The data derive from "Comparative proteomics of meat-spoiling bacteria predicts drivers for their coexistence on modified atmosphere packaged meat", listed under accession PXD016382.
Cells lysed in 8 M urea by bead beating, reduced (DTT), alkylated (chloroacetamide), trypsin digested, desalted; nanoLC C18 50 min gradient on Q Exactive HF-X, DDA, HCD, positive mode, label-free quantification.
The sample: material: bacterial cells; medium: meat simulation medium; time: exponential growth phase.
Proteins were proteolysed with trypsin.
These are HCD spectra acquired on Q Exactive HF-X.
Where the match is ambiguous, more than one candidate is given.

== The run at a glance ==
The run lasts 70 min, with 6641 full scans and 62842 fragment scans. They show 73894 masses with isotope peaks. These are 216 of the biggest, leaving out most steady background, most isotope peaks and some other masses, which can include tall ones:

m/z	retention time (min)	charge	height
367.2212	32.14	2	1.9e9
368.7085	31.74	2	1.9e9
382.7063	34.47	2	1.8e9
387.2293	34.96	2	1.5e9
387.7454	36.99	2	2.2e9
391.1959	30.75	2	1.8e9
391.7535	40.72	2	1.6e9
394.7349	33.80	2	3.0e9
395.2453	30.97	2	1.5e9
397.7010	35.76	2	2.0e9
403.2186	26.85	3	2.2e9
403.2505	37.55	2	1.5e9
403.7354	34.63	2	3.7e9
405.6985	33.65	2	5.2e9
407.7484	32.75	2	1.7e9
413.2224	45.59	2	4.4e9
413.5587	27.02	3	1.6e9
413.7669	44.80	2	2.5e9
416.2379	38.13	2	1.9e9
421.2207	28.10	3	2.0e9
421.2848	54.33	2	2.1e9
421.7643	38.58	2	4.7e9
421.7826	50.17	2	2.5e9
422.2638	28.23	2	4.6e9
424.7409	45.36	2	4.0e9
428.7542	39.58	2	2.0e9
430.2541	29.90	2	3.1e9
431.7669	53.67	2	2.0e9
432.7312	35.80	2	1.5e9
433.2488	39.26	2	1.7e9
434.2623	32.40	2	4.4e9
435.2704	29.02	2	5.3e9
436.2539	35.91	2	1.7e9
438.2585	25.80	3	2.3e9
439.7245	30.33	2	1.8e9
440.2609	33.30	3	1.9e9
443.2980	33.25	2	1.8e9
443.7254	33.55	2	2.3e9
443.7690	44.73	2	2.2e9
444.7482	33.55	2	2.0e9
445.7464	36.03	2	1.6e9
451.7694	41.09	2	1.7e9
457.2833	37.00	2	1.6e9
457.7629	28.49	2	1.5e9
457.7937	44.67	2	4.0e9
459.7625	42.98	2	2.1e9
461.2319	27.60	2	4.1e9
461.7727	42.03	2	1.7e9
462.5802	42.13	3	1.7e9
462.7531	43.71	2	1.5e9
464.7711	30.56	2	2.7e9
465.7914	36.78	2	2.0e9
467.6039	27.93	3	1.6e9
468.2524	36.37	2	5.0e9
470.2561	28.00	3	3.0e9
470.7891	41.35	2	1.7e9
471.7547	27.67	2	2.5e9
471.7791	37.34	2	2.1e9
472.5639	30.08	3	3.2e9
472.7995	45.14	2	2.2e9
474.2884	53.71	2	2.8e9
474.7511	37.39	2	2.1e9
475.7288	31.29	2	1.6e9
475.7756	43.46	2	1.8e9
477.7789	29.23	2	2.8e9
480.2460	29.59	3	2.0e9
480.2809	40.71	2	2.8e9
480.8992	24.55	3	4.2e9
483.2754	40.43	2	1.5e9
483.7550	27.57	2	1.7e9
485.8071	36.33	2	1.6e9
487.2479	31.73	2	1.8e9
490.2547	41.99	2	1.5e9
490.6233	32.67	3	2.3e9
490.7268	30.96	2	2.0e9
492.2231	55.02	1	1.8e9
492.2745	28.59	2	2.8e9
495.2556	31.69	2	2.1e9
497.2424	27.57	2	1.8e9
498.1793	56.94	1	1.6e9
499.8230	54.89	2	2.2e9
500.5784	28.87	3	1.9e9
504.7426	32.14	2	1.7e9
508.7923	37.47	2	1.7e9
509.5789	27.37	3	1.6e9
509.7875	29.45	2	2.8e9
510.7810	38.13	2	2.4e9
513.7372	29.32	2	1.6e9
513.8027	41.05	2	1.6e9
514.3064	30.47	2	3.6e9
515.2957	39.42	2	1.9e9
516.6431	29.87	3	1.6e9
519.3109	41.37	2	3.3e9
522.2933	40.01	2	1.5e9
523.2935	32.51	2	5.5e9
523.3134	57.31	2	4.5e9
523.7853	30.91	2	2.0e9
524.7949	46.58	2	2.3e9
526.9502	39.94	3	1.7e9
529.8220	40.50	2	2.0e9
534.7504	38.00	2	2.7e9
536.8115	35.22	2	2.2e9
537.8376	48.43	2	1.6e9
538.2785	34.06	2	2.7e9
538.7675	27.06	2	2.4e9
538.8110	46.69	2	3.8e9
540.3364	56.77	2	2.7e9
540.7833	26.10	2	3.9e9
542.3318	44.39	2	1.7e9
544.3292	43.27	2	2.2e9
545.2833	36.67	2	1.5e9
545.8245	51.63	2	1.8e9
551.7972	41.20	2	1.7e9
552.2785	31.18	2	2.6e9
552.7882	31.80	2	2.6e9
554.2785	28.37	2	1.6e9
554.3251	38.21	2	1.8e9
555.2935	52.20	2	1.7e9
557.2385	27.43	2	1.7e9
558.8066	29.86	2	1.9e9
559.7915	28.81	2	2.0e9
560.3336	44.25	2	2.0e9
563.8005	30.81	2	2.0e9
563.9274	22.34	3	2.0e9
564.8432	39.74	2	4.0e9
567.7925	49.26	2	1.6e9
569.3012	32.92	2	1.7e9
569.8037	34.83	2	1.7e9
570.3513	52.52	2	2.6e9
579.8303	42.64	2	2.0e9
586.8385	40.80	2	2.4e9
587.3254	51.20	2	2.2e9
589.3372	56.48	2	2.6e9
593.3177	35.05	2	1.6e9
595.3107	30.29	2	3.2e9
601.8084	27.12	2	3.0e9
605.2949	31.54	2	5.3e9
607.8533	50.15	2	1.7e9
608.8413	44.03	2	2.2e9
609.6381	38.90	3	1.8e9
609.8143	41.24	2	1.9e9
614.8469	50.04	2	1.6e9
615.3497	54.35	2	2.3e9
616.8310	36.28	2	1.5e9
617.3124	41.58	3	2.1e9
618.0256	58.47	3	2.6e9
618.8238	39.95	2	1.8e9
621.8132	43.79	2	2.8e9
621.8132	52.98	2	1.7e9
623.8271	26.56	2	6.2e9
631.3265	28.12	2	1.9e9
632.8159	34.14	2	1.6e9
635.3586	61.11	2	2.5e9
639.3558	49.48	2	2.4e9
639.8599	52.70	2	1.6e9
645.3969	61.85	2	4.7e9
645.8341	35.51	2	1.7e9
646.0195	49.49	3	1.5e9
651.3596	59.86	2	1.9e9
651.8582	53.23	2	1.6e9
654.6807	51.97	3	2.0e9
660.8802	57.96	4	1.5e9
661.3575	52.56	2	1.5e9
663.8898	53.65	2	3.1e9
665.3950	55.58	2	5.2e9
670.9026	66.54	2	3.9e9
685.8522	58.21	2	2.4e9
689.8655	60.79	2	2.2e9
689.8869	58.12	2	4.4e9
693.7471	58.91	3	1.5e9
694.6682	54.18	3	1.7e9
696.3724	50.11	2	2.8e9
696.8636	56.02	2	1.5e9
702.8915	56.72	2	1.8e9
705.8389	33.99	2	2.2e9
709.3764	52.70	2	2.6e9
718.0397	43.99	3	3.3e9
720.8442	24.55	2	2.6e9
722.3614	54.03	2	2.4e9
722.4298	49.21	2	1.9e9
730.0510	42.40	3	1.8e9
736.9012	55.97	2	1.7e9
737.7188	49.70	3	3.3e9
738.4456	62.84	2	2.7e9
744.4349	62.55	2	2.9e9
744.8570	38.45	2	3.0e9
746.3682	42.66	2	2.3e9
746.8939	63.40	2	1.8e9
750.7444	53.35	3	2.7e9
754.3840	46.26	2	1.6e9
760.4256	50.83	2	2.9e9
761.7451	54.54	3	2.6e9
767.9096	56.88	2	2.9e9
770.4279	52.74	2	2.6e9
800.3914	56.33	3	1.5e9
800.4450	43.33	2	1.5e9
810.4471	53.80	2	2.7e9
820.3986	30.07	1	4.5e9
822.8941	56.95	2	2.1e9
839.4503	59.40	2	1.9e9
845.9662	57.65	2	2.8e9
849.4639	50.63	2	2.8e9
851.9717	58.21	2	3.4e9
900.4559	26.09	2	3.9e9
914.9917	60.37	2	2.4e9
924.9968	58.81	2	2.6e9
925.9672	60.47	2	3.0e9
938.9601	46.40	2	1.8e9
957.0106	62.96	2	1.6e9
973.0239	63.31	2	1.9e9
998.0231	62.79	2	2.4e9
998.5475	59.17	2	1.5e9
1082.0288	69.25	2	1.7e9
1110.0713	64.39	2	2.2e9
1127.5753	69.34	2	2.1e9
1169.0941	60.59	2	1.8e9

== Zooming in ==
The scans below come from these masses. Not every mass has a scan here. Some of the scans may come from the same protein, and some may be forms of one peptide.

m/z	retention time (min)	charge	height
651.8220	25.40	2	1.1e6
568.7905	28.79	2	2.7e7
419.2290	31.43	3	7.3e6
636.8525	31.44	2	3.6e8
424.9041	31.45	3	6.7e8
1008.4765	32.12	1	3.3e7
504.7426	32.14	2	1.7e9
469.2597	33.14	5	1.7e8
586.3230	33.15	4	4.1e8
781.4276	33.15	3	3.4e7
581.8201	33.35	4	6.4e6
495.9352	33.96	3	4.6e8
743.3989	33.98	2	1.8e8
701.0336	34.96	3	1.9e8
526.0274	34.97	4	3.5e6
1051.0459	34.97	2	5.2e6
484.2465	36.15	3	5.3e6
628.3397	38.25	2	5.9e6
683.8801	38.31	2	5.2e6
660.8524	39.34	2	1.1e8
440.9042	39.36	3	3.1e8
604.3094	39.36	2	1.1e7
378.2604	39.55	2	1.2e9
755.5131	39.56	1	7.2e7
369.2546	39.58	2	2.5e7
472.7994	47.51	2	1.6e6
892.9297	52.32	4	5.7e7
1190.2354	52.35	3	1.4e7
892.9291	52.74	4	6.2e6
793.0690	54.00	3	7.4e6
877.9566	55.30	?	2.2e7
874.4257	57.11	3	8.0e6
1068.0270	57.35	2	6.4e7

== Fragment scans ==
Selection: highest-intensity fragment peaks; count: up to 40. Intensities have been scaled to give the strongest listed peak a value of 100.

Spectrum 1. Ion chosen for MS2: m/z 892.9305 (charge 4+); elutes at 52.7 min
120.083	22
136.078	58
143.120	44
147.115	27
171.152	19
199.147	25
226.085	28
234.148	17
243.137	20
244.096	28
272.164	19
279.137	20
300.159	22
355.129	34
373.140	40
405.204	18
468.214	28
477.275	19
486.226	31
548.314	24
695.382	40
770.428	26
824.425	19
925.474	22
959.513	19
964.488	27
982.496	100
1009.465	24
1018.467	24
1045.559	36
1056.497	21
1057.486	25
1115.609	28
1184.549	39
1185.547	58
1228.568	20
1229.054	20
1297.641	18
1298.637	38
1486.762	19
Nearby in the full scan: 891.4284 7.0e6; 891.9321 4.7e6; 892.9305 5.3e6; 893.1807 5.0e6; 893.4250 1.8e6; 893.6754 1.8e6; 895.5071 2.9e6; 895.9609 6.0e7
Assignment: ENSTDTATKEDGGKLPEFDYTSSLGTEFATAASK
Conf.: 0.90
From: Foldase protein PrsA (prsA, A0AAW9K2S6)
Annotated peaks:
y10 982.50
Y immonium 136.08
y7 695.38
b2 244.10
b2-18 226.09
y10-18 964.49
y1 147.12
b19-18^2 1009.47
b19^2 1018.47
y6 548.31
y9 925.47
F immonium 120.08
b23-17^2 1229.05
b23-18^2 1228.57
y8 824.43
int LGT 272.16
y5 477.28
y2 234.15

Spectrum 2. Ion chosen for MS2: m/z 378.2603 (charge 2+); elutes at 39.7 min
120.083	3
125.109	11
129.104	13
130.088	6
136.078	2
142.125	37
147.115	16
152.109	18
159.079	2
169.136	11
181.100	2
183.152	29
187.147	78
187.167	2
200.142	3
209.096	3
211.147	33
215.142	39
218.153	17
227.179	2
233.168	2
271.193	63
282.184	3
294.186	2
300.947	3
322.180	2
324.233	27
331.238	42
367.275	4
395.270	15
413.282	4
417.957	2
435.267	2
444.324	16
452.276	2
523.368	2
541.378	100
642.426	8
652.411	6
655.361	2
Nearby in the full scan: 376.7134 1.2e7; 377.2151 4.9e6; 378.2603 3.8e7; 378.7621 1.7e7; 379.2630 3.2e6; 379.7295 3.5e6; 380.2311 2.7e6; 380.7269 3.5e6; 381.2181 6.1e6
Assignment: LTPILAK
Conf.: 0.99
From: Foldase protein PrsA (prsA, A0AAW9K2S6)
Annotated peaks:
y5 541.38
a2 187.15
y5^2 271.19
y3 331.24
b2 215.14
int PI 211.15
int PI-28 183.15
int PIL 324.23
y2 218.15
y1 147.12
y4 444.32
int PILA 395.27
y1-18 129.10
y6 642.43
y1-17 130.09
y2-18 200.14
b3-18 294.19
int IL 227.18

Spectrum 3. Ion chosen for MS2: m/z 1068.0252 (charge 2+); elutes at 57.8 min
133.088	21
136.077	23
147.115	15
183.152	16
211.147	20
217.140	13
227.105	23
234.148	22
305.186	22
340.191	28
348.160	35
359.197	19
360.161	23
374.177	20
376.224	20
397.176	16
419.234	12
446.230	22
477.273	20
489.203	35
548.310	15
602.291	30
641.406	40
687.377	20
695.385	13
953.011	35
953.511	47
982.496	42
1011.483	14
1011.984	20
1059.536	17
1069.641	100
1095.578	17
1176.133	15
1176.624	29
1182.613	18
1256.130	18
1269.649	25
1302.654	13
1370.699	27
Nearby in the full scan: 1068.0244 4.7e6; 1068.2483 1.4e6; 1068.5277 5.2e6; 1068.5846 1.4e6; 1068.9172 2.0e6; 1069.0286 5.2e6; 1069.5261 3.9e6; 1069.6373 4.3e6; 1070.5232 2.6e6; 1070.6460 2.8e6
Against scan 1, this peptide measures about 1433.66 Da lighter. The peaks in common include that scan's y1, y2, y5, y6, y7 and y10.
Assignment: LPEFDYTSSLGTEFATAASK
Conf.: 0.99
From: Foldase protein PrsA (prsA, A0AAW9K2S6)
Annotated peaks:
y10 982.50
int EFA 348.16
int PEFD 489.20
b5 602.29
b3 340.19
y14 1370.70
y13 1269.65
Y immonium 136.08
int PE 227.11
y2 234.15
y3 305.19
int PEF 374.18
b2 211.15
y5 477.27
y19^2 M+1 1011.98
y4 376.22
y4-17 359.20
y12 1182.61
y11 1095.58
a2 183.15
y6 548.31
y1 147.12
y19^2 1011.48
y7 695.39

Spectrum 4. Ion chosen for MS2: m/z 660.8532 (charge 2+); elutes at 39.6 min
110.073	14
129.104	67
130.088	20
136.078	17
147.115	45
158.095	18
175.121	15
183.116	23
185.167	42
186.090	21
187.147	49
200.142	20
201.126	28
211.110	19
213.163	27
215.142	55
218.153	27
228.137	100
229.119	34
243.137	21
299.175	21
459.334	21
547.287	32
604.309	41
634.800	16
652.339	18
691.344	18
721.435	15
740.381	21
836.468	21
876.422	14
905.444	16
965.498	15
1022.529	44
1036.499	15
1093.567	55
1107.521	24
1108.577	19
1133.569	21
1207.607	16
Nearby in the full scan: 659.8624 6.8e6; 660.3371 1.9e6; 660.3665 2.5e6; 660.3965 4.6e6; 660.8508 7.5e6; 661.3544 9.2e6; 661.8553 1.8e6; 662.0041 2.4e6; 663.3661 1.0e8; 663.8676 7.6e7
Assignment: INAGEDFDKLAK
Conf.: 0.99
From: Foldase protein PrsA (prsA, A0AAW9K2S6)
Annotated peaks:
b2 228.14
y1-18 129.10
y10 1093.57
y1 147.12
y9 1022.53
y11^2 604.31
y10^2 547.29
y2-17 201.13
y2 218.15
y7 836.47
int NA 186.09
y4 459.33
b3 299.18
y1-17 130.09
a2 200.14
b2-17 211.11
int NA-28 158.10
prec-17^2 652.34
y11 1207.61
y6 721.44
y8 965.50

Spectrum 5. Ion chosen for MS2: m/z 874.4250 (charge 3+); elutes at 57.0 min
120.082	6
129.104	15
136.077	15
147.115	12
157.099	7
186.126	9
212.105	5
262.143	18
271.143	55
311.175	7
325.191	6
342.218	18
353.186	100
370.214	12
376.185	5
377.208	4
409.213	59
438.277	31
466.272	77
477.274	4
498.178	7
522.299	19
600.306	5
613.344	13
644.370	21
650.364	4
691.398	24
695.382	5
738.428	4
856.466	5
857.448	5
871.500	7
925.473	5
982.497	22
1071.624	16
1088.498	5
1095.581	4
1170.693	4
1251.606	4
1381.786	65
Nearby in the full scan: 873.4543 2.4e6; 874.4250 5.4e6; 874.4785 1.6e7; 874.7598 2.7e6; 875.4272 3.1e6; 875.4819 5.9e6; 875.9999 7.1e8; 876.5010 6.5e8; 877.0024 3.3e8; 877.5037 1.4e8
Against scan 3, the neutral mass is about 486.22 Da heavier. Shared peaks include scan 3's y1, y5, y7, y10 and y11. Shifted by that mass: scan 3's b5 to 1088.50 (b10 here).
Assignment: EDGGKLPEFDYTSSLGTEFATAASK
Conf.: 0.90
From: Foldase protein PrsA (prsA, A0AAW9K2S6)
Annotated peaks:
y10 982.50
y1-18 129.10
Y immonium 136.08
y1 147.12
F immonium 120.08
y9 925.47
b6 600.31
y7 695.38
b10 1088.50
y11 1095.58
y5 477.27

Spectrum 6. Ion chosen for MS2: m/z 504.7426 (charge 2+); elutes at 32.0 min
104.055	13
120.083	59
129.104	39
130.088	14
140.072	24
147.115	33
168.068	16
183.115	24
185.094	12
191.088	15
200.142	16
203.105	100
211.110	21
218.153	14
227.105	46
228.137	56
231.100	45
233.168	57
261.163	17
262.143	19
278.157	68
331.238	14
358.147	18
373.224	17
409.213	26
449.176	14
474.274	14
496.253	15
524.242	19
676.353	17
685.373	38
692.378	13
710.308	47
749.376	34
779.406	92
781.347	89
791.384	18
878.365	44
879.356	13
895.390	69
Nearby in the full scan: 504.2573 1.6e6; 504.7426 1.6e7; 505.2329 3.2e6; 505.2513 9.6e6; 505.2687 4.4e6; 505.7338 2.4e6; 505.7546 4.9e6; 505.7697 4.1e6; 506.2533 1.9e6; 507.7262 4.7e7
Compared with scan 4, the neutral mass is about 312.22 Da lighter. Shared peaks include that scan's b2 and y1. Shifted by that mass: that scan's y6 to 409.21 (y3 here), y7 to 524.24 (y4 here), y9 to 710.31 (y6 here), y10 to 781.35 (y7 here), y11 to 895.39 (y8 here).
Assignment: INAGEDFDK
Conf.: 0.99
From: Foldase protein PrsA (prsA, A0AAW9K2S6)
Annotated peaks:
y7 781.35
y8 895.39
F immonium 120.08
b2 228.14
y6 710.31
y8-17 878.37
y1-18 129.10
y1 147.12
y3 409.21
b2-17 211.11
y4 524.24
y2 262.14
a2 200.14
y1-17 130.09

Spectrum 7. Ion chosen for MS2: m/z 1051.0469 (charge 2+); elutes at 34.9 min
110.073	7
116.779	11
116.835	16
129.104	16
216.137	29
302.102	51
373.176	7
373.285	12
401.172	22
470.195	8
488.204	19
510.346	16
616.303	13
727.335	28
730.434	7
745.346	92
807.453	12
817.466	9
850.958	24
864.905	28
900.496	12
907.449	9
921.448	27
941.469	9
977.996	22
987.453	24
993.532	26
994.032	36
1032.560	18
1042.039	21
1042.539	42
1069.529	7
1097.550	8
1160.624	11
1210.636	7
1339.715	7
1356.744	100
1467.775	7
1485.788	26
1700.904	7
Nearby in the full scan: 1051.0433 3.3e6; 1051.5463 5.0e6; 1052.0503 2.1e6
Assignment: DGEVSKEPVQSQSGYHIIK
Conf.: 0.99
From: Foldase protein PrsA (prsA, A0AAW9K2S6)
Annotated peaks:
y12 1356.74
b7 745.35
b3 302.10
prec-17^2 1042.54
y18^2 M+1 994.03
int SK 216.14
b7-18 727.34
b16^2 864.91
b17^2 921.45
y18^2 993.53
y13 1485.79
y15^2 850.96
b18^2 978.00
b4 401.17
prec-18^2 1042.04
b5 488.20
y9 1032.56
y1-18 129.10
y4 510.35
b6 616.30
y14^2 807.45
y16^2 900.50
y3 373.29
y10 1160.62
b9 941.47
y7 817.47
b5-18 470.20
H immonium 110.07
y6 730.43
y15 1700.90
y12-17 1339.72
y13-18 1467.78
b10 1069.53
a4 373.18

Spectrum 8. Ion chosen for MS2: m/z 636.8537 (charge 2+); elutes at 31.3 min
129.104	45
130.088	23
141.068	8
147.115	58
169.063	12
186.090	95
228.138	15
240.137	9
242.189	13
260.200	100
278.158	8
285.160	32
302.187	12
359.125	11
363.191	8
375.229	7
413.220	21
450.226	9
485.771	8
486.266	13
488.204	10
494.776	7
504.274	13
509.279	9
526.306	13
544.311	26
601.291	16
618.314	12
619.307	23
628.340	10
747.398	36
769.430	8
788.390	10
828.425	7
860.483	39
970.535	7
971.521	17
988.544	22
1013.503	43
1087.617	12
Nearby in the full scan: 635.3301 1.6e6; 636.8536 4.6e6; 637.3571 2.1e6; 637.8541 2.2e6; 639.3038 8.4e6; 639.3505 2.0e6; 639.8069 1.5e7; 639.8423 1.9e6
Assignment: ANVQIKDEDLK
Conf.: 0.99
From: Foldase protein PrsA (prsA, A0AAW9K2S6)
Annotated peaks:
y2 260.20
b2 186.09
y1 147.12
y1-18 129.10
b9 1013.50
y7 860.48
y6 747.40
b3 285.16
y9^2 544.31
y5 619.31
y1-17 130.09
y8 988.54
b4 413.22
y8-17 971.52
y5-18 601.29
int VQ 228.14
y4-18 486.27
y2-18 242.19
y4 504.27
b5 526.31
y9 1087.62
b2-17 169.06
prec-17^2 628.34
int KDED 488.20
b5-17 509.28
b7 769.43
y8-18^2 485.77
y3 375.23
y8-18 970.54
y8^2 494.78

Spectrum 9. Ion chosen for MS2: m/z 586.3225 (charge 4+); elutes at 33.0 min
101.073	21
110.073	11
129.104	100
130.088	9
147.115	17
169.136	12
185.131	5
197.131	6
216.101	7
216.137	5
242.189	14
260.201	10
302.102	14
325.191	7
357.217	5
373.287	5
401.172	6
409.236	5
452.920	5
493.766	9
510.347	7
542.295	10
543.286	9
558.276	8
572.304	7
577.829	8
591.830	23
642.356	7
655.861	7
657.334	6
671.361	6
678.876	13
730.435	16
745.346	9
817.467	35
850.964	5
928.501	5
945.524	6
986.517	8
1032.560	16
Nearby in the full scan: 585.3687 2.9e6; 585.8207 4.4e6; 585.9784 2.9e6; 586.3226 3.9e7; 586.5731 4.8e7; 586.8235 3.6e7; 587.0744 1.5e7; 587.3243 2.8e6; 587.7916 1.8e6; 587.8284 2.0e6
Compared with scan 7, the neutral mass is about 241.18 Da heavier. The peaks in common include scan 7's y3, y4, y6, y7, y9 and y15^2. Shifted by that mass: that scan's b3 to 543.29 (b5 here), b4 to 642.36 (b6 here).
Assignment: LKDGEVSKEPVQSQSGYHIIK
Conf.: 0.99
From: Foldase protein PrsA (prsA, A0AAW9K2S6)
Annotated peaks:
y1-18 129.10
y7 817.47
b11^2 591.83
Q immonium 101.07
y1 147.12
y9 1032.56
y6 730.44
int DGE 302.10
b2 242.19
y12^2 678.88
int PV-28 169.14
H immonium 110.07
b10^2 542.30
y2 260.20
y1-17 130.09
b5 543.29
b9^2 493.77
b6 642.36
int PVQ 325.19
y4 510.35
y10-17^2 572.30
b12^2 655.86
int QS 216.10
int PV 197.13
y8 945.52
b18^3 657.33
int DGEV 401.17
y7^2 409.24
y12^3 452.92
y8-17 928.50
y3 373.29
int SK 216.14
y15^2 850.96
b3 357.22

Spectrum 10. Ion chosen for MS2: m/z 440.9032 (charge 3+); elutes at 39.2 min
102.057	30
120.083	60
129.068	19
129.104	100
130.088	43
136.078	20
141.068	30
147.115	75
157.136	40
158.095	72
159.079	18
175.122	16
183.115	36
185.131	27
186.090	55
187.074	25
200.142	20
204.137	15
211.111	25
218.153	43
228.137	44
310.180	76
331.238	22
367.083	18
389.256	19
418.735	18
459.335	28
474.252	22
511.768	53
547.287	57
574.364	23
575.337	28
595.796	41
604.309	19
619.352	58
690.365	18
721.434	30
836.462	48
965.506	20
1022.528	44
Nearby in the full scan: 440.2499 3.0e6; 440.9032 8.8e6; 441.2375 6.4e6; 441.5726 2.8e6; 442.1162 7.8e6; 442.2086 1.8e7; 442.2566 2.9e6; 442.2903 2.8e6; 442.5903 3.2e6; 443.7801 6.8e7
The same neutral mass as scan 4, in a different charge state and at about the same time. The peaks in common include scan 4's y2, y4, y6, y7, y8, y9, y10^2 and y11^2.
Assignment: INAGEDFDKLAK
Conf.: 0.99
From: Foldase protein PrsA (prsA, A0AAW9K2S6)
Annotated peaks:
y1-18 129.10
y1 147.12
int NA-28 158.10
F immonium 120.08
y10^2 547.29
int NA 186.09
y9^2 511.77
y7 836.46
b2 228.14
y9 1022.53
y1-17 130.09
y2 218.15
y11-17^2 595.80
int LA-28 157.14
E immonium 102.06
y6 721.43
y4 459.34
int LA 185.13
int GE 187.07
b2-17 211.11
y5 574.36
y8-18^2 474.25
y3 331.24
a2 200.14
y8 965.51
y11^2 604.31
int AG 129.07
int GE-28 159.08
y7^2 418.74

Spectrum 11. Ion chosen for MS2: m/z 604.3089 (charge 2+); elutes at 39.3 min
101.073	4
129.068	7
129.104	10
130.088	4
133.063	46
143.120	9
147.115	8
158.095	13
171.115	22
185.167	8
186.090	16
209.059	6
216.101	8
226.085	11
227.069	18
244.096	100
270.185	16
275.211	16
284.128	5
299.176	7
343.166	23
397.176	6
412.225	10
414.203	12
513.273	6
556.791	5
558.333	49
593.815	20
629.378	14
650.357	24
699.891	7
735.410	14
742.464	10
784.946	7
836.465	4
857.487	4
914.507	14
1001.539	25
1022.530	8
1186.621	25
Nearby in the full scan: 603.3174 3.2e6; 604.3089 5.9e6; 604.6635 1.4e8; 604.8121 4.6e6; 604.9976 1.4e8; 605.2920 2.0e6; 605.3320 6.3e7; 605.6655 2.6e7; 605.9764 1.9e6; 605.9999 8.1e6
Assignment: NAGEDFDKLAK
Conf.: 0.45
Lower-ranked matches: none of these, 0.55
From: Foldase protein PrsA (prsA, A0AAW9K2S6), if the peptide is right
Annotated peaks:
b2 186.09
a2 158.10
b3-17 226.09
y1-18 129.10
y9 1022.53
y1 147.12
y7 836.47
y1-17 130.09

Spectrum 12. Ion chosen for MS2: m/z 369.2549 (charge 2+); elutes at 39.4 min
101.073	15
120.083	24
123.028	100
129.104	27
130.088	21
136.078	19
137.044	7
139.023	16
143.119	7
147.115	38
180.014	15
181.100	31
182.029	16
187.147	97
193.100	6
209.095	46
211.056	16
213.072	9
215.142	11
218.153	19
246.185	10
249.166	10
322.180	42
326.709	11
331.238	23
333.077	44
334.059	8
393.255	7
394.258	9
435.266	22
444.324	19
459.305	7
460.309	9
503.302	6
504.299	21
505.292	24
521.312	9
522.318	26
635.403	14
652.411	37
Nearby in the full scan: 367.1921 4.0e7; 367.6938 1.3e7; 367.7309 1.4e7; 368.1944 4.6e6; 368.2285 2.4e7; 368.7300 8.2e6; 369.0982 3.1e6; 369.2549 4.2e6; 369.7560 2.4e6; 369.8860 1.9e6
Assignment: LT(-18.01)PILAK
Conf.: 0.35
Lower-ranked matches: none of these, 0.65
From: Foldase protein PrsA (prsA, A0AAW9K2S6), if the peptide is right
Annotated peaks:
y1 147.12
y3 331.24
y1-17 130.09
y4 444.32
y2 218.15

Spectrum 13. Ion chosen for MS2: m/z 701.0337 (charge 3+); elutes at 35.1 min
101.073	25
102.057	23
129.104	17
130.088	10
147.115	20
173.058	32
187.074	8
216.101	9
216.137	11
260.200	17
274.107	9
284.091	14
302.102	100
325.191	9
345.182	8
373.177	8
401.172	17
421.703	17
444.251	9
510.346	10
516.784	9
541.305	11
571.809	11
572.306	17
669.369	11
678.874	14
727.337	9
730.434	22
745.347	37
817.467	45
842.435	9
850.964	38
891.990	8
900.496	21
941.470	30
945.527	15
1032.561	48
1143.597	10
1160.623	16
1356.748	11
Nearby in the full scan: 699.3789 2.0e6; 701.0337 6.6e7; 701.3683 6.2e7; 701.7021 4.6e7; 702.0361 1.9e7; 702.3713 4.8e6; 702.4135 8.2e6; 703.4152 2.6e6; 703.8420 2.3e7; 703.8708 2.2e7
Same neutral mass as scan 7, in a different charge state and at about the same time. The peaks in common include scan 7's y4, y6, y7, y9, y10, y12, y15^2 and y16^2.
Assignment: DGEVSKEPVQSQSGYHIIK
Conf.: 0.99
From: Foldase protein PrsA (prsA, A0AAW9K2S6)
Annotated peaks:
b3 302.10
y9 1032.56
y7 817.47
y15^2 850.96
b7 745.35
b2 173.06
b9 941.47
Q immonium 101.07
E immonium 102.06
y6 730.43
y16^2 900.50
y1 147.12
y1-18 129.10
y10-17^2 572.31
y2 260.20
b4 401.17
b8^2 421.70
y10 1160.62
y8 945.53
y12^2 678.87
b3-18 284.09
y10-18^2 571.81
y12 1356.75
int SK 216.14
y4 510.35
y1-17 130.09
y10-17 1143.60
a3 274.11
int QS 216.10
int EVSK 444.25
y9^2 516.78
int PVQ 325.19
b7-18 727.34
int GE 187.07
b7^2 373.18
y16-17^2 891.99
int SKE 345.18

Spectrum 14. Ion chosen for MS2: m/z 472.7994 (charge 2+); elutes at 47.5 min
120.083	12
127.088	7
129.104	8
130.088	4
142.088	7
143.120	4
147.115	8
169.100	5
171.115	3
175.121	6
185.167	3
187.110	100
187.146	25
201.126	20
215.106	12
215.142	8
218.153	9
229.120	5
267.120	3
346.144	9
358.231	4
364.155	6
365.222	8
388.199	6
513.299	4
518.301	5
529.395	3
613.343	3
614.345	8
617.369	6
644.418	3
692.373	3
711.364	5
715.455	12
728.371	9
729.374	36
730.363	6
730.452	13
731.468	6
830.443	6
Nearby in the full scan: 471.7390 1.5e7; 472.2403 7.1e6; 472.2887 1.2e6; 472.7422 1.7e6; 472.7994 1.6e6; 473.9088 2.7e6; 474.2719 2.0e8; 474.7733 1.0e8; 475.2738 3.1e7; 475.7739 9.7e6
Assignment: TILVTEIR
Conf.: 0.98
From: Foldase protein PrsA (prsA, A0AAW9K2S6)
Annotated peaks:
a2 187.15
y6 730.45
b2 215.14
y5 617.37
y1 175.12
y4 518.30

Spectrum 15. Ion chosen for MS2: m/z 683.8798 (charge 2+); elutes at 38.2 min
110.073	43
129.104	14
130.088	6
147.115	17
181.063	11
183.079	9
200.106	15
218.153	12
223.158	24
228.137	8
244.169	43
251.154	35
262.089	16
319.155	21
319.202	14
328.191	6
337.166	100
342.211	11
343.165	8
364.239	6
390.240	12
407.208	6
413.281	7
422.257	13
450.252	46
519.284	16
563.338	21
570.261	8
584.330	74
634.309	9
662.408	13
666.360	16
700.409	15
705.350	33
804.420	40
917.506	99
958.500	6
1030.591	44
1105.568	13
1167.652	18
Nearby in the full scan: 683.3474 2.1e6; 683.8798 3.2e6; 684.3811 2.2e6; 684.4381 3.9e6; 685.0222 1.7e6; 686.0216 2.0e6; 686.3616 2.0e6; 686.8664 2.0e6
Assignment: AQHILVADEATAK
Conf.: 0.99
From: Foldase protein PrsA (prsA, A0AAW9K2S6)
Annotated peaks:
b3 337.17
y9 917.51
y11^2 584.33
b4 450.25
y10 1030.59
H immonium 110.07
y8 804.42
int HI 251.15
y7 705.35
int HI-28 223.16
b5 563.34
b3-18 319.16
y11 1167.65
y1 147.12
y5 519.28
b2 200.11
y1-18 129.10
y3 319.20
a4 422.26
b6 662.41
y2 218.15
y4 390.24
b2-17 183.08
y6 634.31
int HIL 364.24
y1-17 130.09

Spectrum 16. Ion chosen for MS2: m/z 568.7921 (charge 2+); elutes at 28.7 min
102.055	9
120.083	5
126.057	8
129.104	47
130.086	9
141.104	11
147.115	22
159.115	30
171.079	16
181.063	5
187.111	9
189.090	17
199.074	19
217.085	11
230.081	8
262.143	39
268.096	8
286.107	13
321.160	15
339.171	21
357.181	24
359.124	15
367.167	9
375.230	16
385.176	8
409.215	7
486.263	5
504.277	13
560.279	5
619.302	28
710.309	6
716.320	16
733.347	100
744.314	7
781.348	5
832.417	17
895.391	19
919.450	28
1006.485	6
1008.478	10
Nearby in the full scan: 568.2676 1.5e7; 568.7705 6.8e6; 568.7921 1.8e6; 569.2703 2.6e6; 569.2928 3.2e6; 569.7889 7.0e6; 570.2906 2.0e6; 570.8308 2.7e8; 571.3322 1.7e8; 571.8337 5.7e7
Relative to scan 6, this peptide measures about 128.10 Da heavier. The peaks in common include that scan's y1, y2, y3, y6, y7 and y8.
Assignment: KINAGEDFDK
Conf.: 0.99
From: Foldase protein PrsA (prsA, A0AAW9K2S6)
Annotated peaks:
y1-18 129.10
y2 262.14
y1 147.12
y8 895.39
y9 1008.48
E immonium 102.06
y1-17 130.09
y3 409.22
y6 710.31
y7 781.35
prec-17^2 560.28
F immonium 120.08

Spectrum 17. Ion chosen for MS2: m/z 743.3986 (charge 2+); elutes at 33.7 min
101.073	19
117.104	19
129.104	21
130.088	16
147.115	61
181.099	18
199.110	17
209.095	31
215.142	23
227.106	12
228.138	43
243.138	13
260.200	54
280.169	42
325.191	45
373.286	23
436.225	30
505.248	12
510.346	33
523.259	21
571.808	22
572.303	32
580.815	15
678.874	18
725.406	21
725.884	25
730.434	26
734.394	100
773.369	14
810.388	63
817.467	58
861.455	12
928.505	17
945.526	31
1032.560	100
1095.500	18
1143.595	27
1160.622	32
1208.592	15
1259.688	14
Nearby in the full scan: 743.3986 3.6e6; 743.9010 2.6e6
Against scan 7, this peptide measures about 615.30 Da lighter. The peaks in common include scan 7's y3, y4, y6, y7, y9 and y10.
Assignment: EPVQSQSGYHIIK
Conf.: 0.99
From: Foldase protein PrsA (prsA, A0AAW9K2S6)
Annotated peaks:
prec-18^2 734.39
y9 1032.56
y1 147.12
y7 817.47
y2 260.20
int PVQ 325.19
int VQ 228.14
y4 510.35
y10 1160.62
y10-17^2 572.30
b2-18 209.10
y8 945.53
b4-18 436.23
y10-17 1143.60
y6 730.43
y3 373.29
y10-18^2 571.81
b5-18 523.26
y1-18 129.10
Q immonium 101.07
y12^2 678.87
b10-18 1095.50
a2 199.11
y8-17 928.51
y1-17 130.09
y10^2 580.82
b11-18 1208.59
y11 1259.69
b2 227.11

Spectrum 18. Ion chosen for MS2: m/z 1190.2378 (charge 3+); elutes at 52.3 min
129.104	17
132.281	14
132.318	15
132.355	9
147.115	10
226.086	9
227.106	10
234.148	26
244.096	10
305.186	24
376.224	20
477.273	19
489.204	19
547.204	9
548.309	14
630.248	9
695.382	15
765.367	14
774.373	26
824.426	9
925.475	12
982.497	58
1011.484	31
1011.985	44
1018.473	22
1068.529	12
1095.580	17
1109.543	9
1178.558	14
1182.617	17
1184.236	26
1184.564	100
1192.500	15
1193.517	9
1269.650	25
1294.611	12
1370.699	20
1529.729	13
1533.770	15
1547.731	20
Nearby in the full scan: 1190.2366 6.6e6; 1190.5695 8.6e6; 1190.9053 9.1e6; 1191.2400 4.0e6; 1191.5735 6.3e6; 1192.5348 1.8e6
The same neutral mass as scan 1, at another charge and at about the same time. The peaks in common include that scan's y1, y2, y5, y6, y7, y8, y9 and y10.
Assignment: ENSTDTATKEDGGKLPEFDYTSSLGTEFATAASK
Conf.: 0.99
From: Foldase protein PrsA (prsA, A0AAW9K2S6)
Annotated peaks:
prec-17^3 1184.56
y10 982.50
y19^2 M+1 1011.99
y19^2 1011.48
y2 234.15
b15^2 774.37
prec-18^3 1184.24
y13 1269.65
y3 305.19
b19^2 1018.47
y4 376.22
b15 1547.73
y14 1370.70
int PEFD 489.20
y5 477.27
y1-18 129.10
y11 1095.58
y12 1182.62
y7 695.38
y15 1533.77
y6 548.31
b15-18^2 765.37
b15-18 1529.73
y9 925.48
int PE 227.11
y1 147.12
b2 244.10
b2-18 226.09
y8 824.43
b6-18 630.25
b5 547.20

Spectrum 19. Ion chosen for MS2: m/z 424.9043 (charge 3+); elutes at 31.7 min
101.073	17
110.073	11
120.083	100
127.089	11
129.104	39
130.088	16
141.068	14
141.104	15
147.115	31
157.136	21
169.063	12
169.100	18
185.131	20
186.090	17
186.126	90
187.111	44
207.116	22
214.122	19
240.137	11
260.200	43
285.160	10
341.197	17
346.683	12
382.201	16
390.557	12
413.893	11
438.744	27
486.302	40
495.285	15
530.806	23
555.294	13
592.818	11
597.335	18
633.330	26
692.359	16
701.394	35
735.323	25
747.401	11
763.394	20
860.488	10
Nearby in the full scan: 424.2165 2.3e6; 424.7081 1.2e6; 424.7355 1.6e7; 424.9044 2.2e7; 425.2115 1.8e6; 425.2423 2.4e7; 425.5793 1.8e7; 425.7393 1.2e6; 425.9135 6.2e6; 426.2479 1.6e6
Same neutral mass as scan 8, in a different charge state and at about the same time. The peaks in common include scan 8's b2, b3, y1, y2, y6 and y7.
Assignment: ANVQIKDEDLK
Conf.: 0.99
From: Foldase protein PrsA (prsA, A0AAW9K2S6)
Annotated peaks:
y2 260.20
y1-18 129.10
y1 147.12
b2 186.09
Q immonium 101.07
y1-17 130.09
b2-17 169.06
y6 747.40
y10-17^2 592.82
y7 860.49
b3 285.16
Probable second peptide in the scan: NVAIIAHVDHGK/3 at m/z 425.25, with b2 214.12, y3 341.20, y5 555.29, y6 692.36, y7 763.39

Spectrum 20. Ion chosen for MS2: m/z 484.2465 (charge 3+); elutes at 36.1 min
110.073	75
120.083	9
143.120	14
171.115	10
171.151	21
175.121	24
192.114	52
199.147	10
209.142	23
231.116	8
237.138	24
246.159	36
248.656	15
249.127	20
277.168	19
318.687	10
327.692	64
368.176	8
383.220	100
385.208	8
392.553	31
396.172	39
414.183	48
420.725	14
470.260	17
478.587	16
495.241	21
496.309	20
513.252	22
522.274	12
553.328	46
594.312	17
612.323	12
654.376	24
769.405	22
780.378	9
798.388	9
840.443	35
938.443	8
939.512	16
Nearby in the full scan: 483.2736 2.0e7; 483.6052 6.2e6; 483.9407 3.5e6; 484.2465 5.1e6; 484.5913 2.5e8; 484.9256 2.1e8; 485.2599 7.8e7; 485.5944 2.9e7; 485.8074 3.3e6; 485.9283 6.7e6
Assignment: not identified

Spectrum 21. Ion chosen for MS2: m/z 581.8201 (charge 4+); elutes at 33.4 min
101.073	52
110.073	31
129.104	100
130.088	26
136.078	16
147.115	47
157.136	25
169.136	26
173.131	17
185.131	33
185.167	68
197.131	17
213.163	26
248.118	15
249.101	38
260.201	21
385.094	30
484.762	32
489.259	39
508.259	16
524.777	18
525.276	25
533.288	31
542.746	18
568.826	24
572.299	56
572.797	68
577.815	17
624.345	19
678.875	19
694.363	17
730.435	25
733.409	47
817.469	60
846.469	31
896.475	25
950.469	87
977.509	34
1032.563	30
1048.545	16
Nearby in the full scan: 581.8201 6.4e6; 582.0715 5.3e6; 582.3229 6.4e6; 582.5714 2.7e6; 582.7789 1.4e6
Assignment: LKD(-18.01)GEVSKEPVQSQSGYHIIK
Conf.: 0.25
Lower-ranked matches: LKDGE(-18.01)VSKEPVQSQSGYHIIK, 0.10; none of these, 0.65
Localization is not certain.
From: Foldase protein PrsA (prsA, A0AAW9K2S6), if the peptide is right
Annotated peaks, taking the likeliest candidate:
y1-18 129.10
y10-17^2 M+1 572.80
y7 817.47
y10-17^2 572.30
Q immonium 101.07
y1 147.12
b9^2 484.76
H immonium 110.07
b10^2 533.29
y9 1032.56
y1-17 130.09
b5 525.28
y6 730.44
y2 260.20
y12^2 678.88
b6 624.35
b10-17^2 524.78
b10-17 1048.55
Y immonium 136.08

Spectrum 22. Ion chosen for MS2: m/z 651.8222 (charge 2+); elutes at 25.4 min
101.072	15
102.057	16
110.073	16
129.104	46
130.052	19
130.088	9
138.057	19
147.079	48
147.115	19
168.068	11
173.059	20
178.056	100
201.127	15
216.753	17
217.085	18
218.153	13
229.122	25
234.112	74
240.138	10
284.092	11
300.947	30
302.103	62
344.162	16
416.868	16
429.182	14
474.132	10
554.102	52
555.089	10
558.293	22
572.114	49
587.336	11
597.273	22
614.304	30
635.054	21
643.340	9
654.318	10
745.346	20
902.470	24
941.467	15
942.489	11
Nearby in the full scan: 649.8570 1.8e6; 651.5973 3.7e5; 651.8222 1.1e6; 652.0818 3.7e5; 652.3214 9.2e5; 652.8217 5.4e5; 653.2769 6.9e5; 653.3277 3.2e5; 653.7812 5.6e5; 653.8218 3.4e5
Compared with scan 7, this peptide measures about 798.45 Da lighter. The peaks in common include that scan's b3, b7 and b9. Moved by the same mass: scan 7's y9 to 234.11 (y2 here), y12 to 558.29 (y5 here), y15 to 902.47 (y8 here).
Assignment: DGEVSKEPVQSQ
Conf.: 0.99
From: Foldase protein PrsA (prsA, A0AAW9K2S6)
Annotated peaks:
y2 234.11
b3 302.10
y1 147.08
y8 902.47
y5 558.29
b7 745.35
b2 173.06
y1-17 130.05
y2-17 217.09
y3-18 344.16
E immonium 102.06
b9 941.47
Q immonium 101.07
b3-18 284.09

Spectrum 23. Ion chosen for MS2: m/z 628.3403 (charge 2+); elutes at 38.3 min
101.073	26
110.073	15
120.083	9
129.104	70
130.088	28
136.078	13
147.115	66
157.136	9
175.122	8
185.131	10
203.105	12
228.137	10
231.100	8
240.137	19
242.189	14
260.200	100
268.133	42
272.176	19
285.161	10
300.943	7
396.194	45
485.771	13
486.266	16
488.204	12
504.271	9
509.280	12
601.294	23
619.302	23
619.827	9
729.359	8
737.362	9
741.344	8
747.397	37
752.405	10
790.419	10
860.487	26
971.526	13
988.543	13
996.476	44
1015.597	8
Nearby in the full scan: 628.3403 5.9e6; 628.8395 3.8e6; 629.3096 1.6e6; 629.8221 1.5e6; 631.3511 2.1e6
Relative to scan 19, this peptide measures about 17.03 Da lighter. Recurring here: that scan's y1, y2, y6 and y7. Moved by the same mass: that scan's b3 to 268.13.
Assignment: AN(-17.03)VQIKDEDLK
Conf.: 0.70
Lower-ranked matches: none of these, 0.30
From: Foldase protein PrsA (prsA, A0AAW9K2S6), if the peptide is right
Annotated peaks:
y2 260.20
y1-18 129.10
y1 147.12
b4 396.19
b9 996.48
b3 268.13
y6 747.40
y1-17 130.09
Q immonium 101.07
y7 860.49
y5 619.30
y5-18 601.29
a3 240.14
y4-18 486.27
y2-18 242.19
y8-18^2 485.77
y8 988.54
y8-17 971.53
int KDED 488.20
b5 509.28
int VQ 228.14
b7 752.41
y4 504.27
prec-17^2 619.83

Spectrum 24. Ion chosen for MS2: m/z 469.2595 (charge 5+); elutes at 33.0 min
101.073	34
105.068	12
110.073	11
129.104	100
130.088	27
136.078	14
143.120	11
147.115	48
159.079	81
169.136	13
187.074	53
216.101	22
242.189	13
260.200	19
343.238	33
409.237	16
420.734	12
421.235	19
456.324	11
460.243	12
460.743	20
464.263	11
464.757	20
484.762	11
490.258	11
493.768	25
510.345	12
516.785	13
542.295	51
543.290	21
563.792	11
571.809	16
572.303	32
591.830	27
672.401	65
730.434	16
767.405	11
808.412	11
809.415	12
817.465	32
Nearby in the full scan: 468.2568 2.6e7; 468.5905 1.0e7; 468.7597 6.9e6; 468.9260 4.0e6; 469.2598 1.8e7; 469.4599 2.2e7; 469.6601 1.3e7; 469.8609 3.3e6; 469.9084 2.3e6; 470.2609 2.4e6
Same neutral mass as scan 9, in a different charge state and at about the same time. Recurring here: scan 9's b10^2, b11^2, y1, y2, y4, y6, y7 and y7^2.
Assignment: LKDGEVSKEPVQSQSGYHIIK
Conf.: 0.99
From: Foldase protein PrsA (prsA, A0AAW9K2S6)
Annotated peaks:
y1-18 129.10
int GE-28 159.08
int GE 187.07
b10^2 542.30
y1 147.12
Q immonium 101.07
y7 817.47
y10-17^2 572.30
b11^2 591.83
y1-17 130.09
b9^2 493.77
int QS 216.10
y8-17^2 464.76
y2 260.20
y10-18^2 571.81
y7^2 409.24
y6 730.43
Y immonium 136.08
y9^2 516.79
b2 242.19
y4 510.35
b8-17^2 420.73
H immonium 110.07
y8-18^2 464.26
b9-18^2 484.76

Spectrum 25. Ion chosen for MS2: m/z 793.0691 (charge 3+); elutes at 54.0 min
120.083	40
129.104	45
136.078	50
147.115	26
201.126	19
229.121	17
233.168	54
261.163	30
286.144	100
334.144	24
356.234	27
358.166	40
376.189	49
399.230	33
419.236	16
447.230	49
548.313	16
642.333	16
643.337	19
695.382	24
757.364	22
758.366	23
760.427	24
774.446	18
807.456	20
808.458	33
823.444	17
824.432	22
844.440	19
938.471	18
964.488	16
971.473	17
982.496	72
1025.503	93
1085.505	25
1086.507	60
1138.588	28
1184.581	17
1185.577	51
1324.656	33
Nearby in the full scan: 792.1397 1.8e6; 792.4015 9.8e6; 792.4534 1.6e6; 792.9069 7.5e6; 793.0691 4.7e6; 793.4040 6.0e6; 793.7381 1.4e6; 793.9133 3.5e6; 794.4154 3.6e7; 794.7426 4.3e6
Against scan 3, the neutral mass is about 242.15 Da heavier. The peaks in common include that scan's y1, y6, y7 and y10. Moved by the same mass: scan 3's b5 to 844.44 (b8 here).
Assignment: GGKLPEFDYTSSLGTEFATAASK
Conf.: 0.60
Lower-ranked matches: none of these, 0.40
From: Foldase protein PrsA (prsA, A0AAW9K2S6), if the peptide is right
Annotated peaks:
y10 982.50
Y immonium 136.08
y1-18 129.10
F immonium 120.08
b4 356.23
y1 147.12
y7 695.38
y8 824.43
b8 844.44
y6 548.31
y10-18 964.49

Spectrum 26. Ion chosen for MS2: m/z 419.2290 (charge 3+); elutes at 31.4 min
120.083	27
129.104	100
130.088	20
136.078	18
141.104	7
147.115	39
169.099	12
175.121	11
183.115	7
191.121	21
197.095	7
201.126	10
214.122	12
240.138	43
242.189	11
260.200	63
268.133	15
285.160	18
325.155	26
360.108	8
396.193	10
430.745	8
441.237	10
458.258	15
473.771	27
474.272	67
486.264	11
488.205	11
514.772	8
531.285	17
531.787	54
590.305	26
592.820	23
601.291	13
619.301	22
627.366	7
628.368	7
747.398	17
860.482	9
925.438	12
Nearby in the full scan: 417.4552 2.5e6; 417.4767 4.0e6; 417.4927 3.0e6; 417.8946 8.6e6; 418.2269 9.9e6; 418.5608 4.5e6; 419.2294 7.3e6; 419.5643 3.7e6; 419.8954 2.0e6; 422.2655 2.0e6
Relative to scan 19, the neutral mass is about 17.03 Da lighter. Recurring here: that scan's b3, y1, y2, y6 and y7.
Assignment: ANVQ(-17.03)IKDEDLK
Conf.: 0.55
Lower-ranked matches: AN(-17.03)VQIKDEDLK, 0.35
Localization is not certain.
From: Foldase protein PrsA (prsA, A0AAW9K2S6)
Annotated peaks, taking the likeliest candidate:
y1-18 129.10
y2 260.20
y1 147.12
int NVQ(-17.03) 325.16
y10^2 592.82
y5 619.30
y1-17 130.09
b3 285.16
y6 747.40
b3-17 268.13
y5-18 601.29
y2-18 242.19
y8^2 486.26
int KDED 488.21
b4 396.19
y7 860.48
int DED 360.11
y7^2 430.75

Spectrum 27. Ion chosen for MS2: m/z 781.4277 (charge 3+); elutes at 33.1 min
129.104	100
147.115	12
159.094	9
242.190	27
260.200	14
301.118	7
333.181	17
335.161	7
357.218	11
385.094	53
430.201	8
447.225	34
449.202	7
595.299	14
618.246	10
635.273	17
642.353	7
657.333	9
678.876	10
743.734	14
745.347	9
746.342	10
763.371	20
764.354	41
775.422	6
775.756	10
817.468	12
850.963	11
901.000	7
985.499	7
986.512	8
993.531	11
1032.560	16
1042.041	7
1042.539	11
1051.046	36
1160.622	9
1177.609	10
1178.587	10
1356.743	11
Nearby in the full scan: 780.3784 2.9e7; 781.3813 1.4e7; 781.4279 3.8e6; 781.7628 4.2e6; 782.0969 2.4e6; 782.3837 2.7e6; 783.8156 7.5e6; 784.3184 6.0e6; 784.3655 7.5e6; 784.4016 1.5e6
Same neutral mass as scan 24, at another charge and at about the same time. Shared peaks include scan 24's b2, y1, y2 and y7.
Assignment: LKDGEVSKEPVQSQSGYHIIK
Conf.: 0.99
From: Foldase protein PrsA (prsA, A0AAW9K2S6)
Annotated peaks:
y1-18 129.10
y19^2 1051.05
b2 242.19
y9 1032.56
y2 260.20
y20^3 743.73
y7 817.47
y1 147.12
y12 1356.74
b3 357.22
y15^2 850.96
y18^2 993.53
y19-17^2 1042.54
y12^2 678.88
prec-17^3 775.76
y10 1160.62
int KDGE 430.20
b6 642.35
b19^2 1042.04
b18^2 985.50
prec-18^3 775.42

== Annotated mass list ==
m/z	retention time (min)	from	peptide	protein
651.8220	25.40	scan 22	DGEVSKEPVQSQ	prsA
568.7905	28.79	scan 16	KINAGEDFDK	prsA
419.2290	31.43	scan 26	ANVQ(-17.03)IKDEDLK (site uncertain)	prsA
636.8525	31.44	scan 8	ANVQIKDEDLK	prsA
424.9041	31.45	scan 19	ANVQIKDEDLK	prsA
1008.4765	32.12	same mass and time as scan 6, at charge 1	INAGEDFDK	prsA
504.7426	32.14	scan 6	INAGEDFDK	prsA
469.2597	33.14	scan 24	LKDGEVSKEPVQSQSGYHIIK	prsA
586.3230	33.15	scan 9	LKDGEVSKEPVQSQSGYHIIK	prsA
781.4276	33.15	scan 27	LKDGEVSKEPVQSQSGYHIIK	prsA
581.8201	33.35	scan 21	LKD(-18.01)GEVSKEPVQSQSGYHIIK (only a guess)	prsA, if the peptide is right
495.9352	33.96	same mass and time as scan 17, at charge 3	EPVQSQSGYHIIK	prsA
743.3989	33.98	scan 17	EPVQSQSGYHIIK	prsA
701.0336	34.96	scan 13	DGEVSKEPVQSQSGYHIIK	prsA
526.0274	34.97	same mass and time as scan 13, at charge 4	DGEVSKEPVQSQSGYHIIK	prsA
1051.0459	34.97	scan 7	DGEVSKEPVQSQSGYHIIK	prsA
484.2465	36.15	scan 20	unknown	-
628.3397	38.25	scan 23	AN(-17.03)VQIKDEDLK (uncertain)	prsA, if the peptide is right
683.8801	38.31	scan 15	AQHILVADEATAK	prsA
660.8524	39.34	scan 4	INAGEDFDKLAK	prsA
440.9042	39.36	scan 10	INAGEDFDKLAK	prsA
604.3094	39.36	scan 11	NAGEDFDKLAK (only a guess)	prsA, if the peptide is right
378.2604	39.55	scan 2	LTPILAK	prsA
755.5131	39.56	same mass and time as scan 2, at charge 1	LTPILAK	prsA
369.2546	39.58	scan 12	LT(-18.01)PILAK (only a guess)	prsA, if the peptide is right
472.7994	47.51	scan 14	TILVTEIR	prsA
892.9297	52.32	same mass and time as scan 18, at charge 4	ENSTDTATKEDGGKLPEFDYTSSLGTEFATAASK	prsA
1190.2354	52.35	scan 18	ENSTDTATKEDGGKLPEFDYTSSLGTEFATAASK	prsA
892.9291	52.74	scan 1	ENSTDTATKEDGGKLPEFDYTSSLGTEFATAASK	prsA
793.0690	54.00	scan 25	GGKLPEFDYTSSLGTEFATAASK (uncertain)	prsA, if the peptide is right
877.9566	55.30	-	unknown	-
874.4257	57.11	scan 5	EDGGKLPEFDYTSSLGTEFATAASK	prsA
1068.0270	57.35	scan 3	LPEFDYTSSLGTEFATAASK	prsA

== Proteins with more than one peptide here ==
- Scans 1, 2, 3, 4, 5, 6, 7, 8, 9, 10, 13, 14, 15, 16, 17, 18, 19, 22, 24, 26 and 27: 14 peptides of Foldase protein PrsA (prsA, A0AAW9K2S6). These scans cover residues 142-154, 159-226, 245-252, 258-264 and 269-279 of its 299 residues. Scans 11, 12, 21, 23 and 25 may belong here too.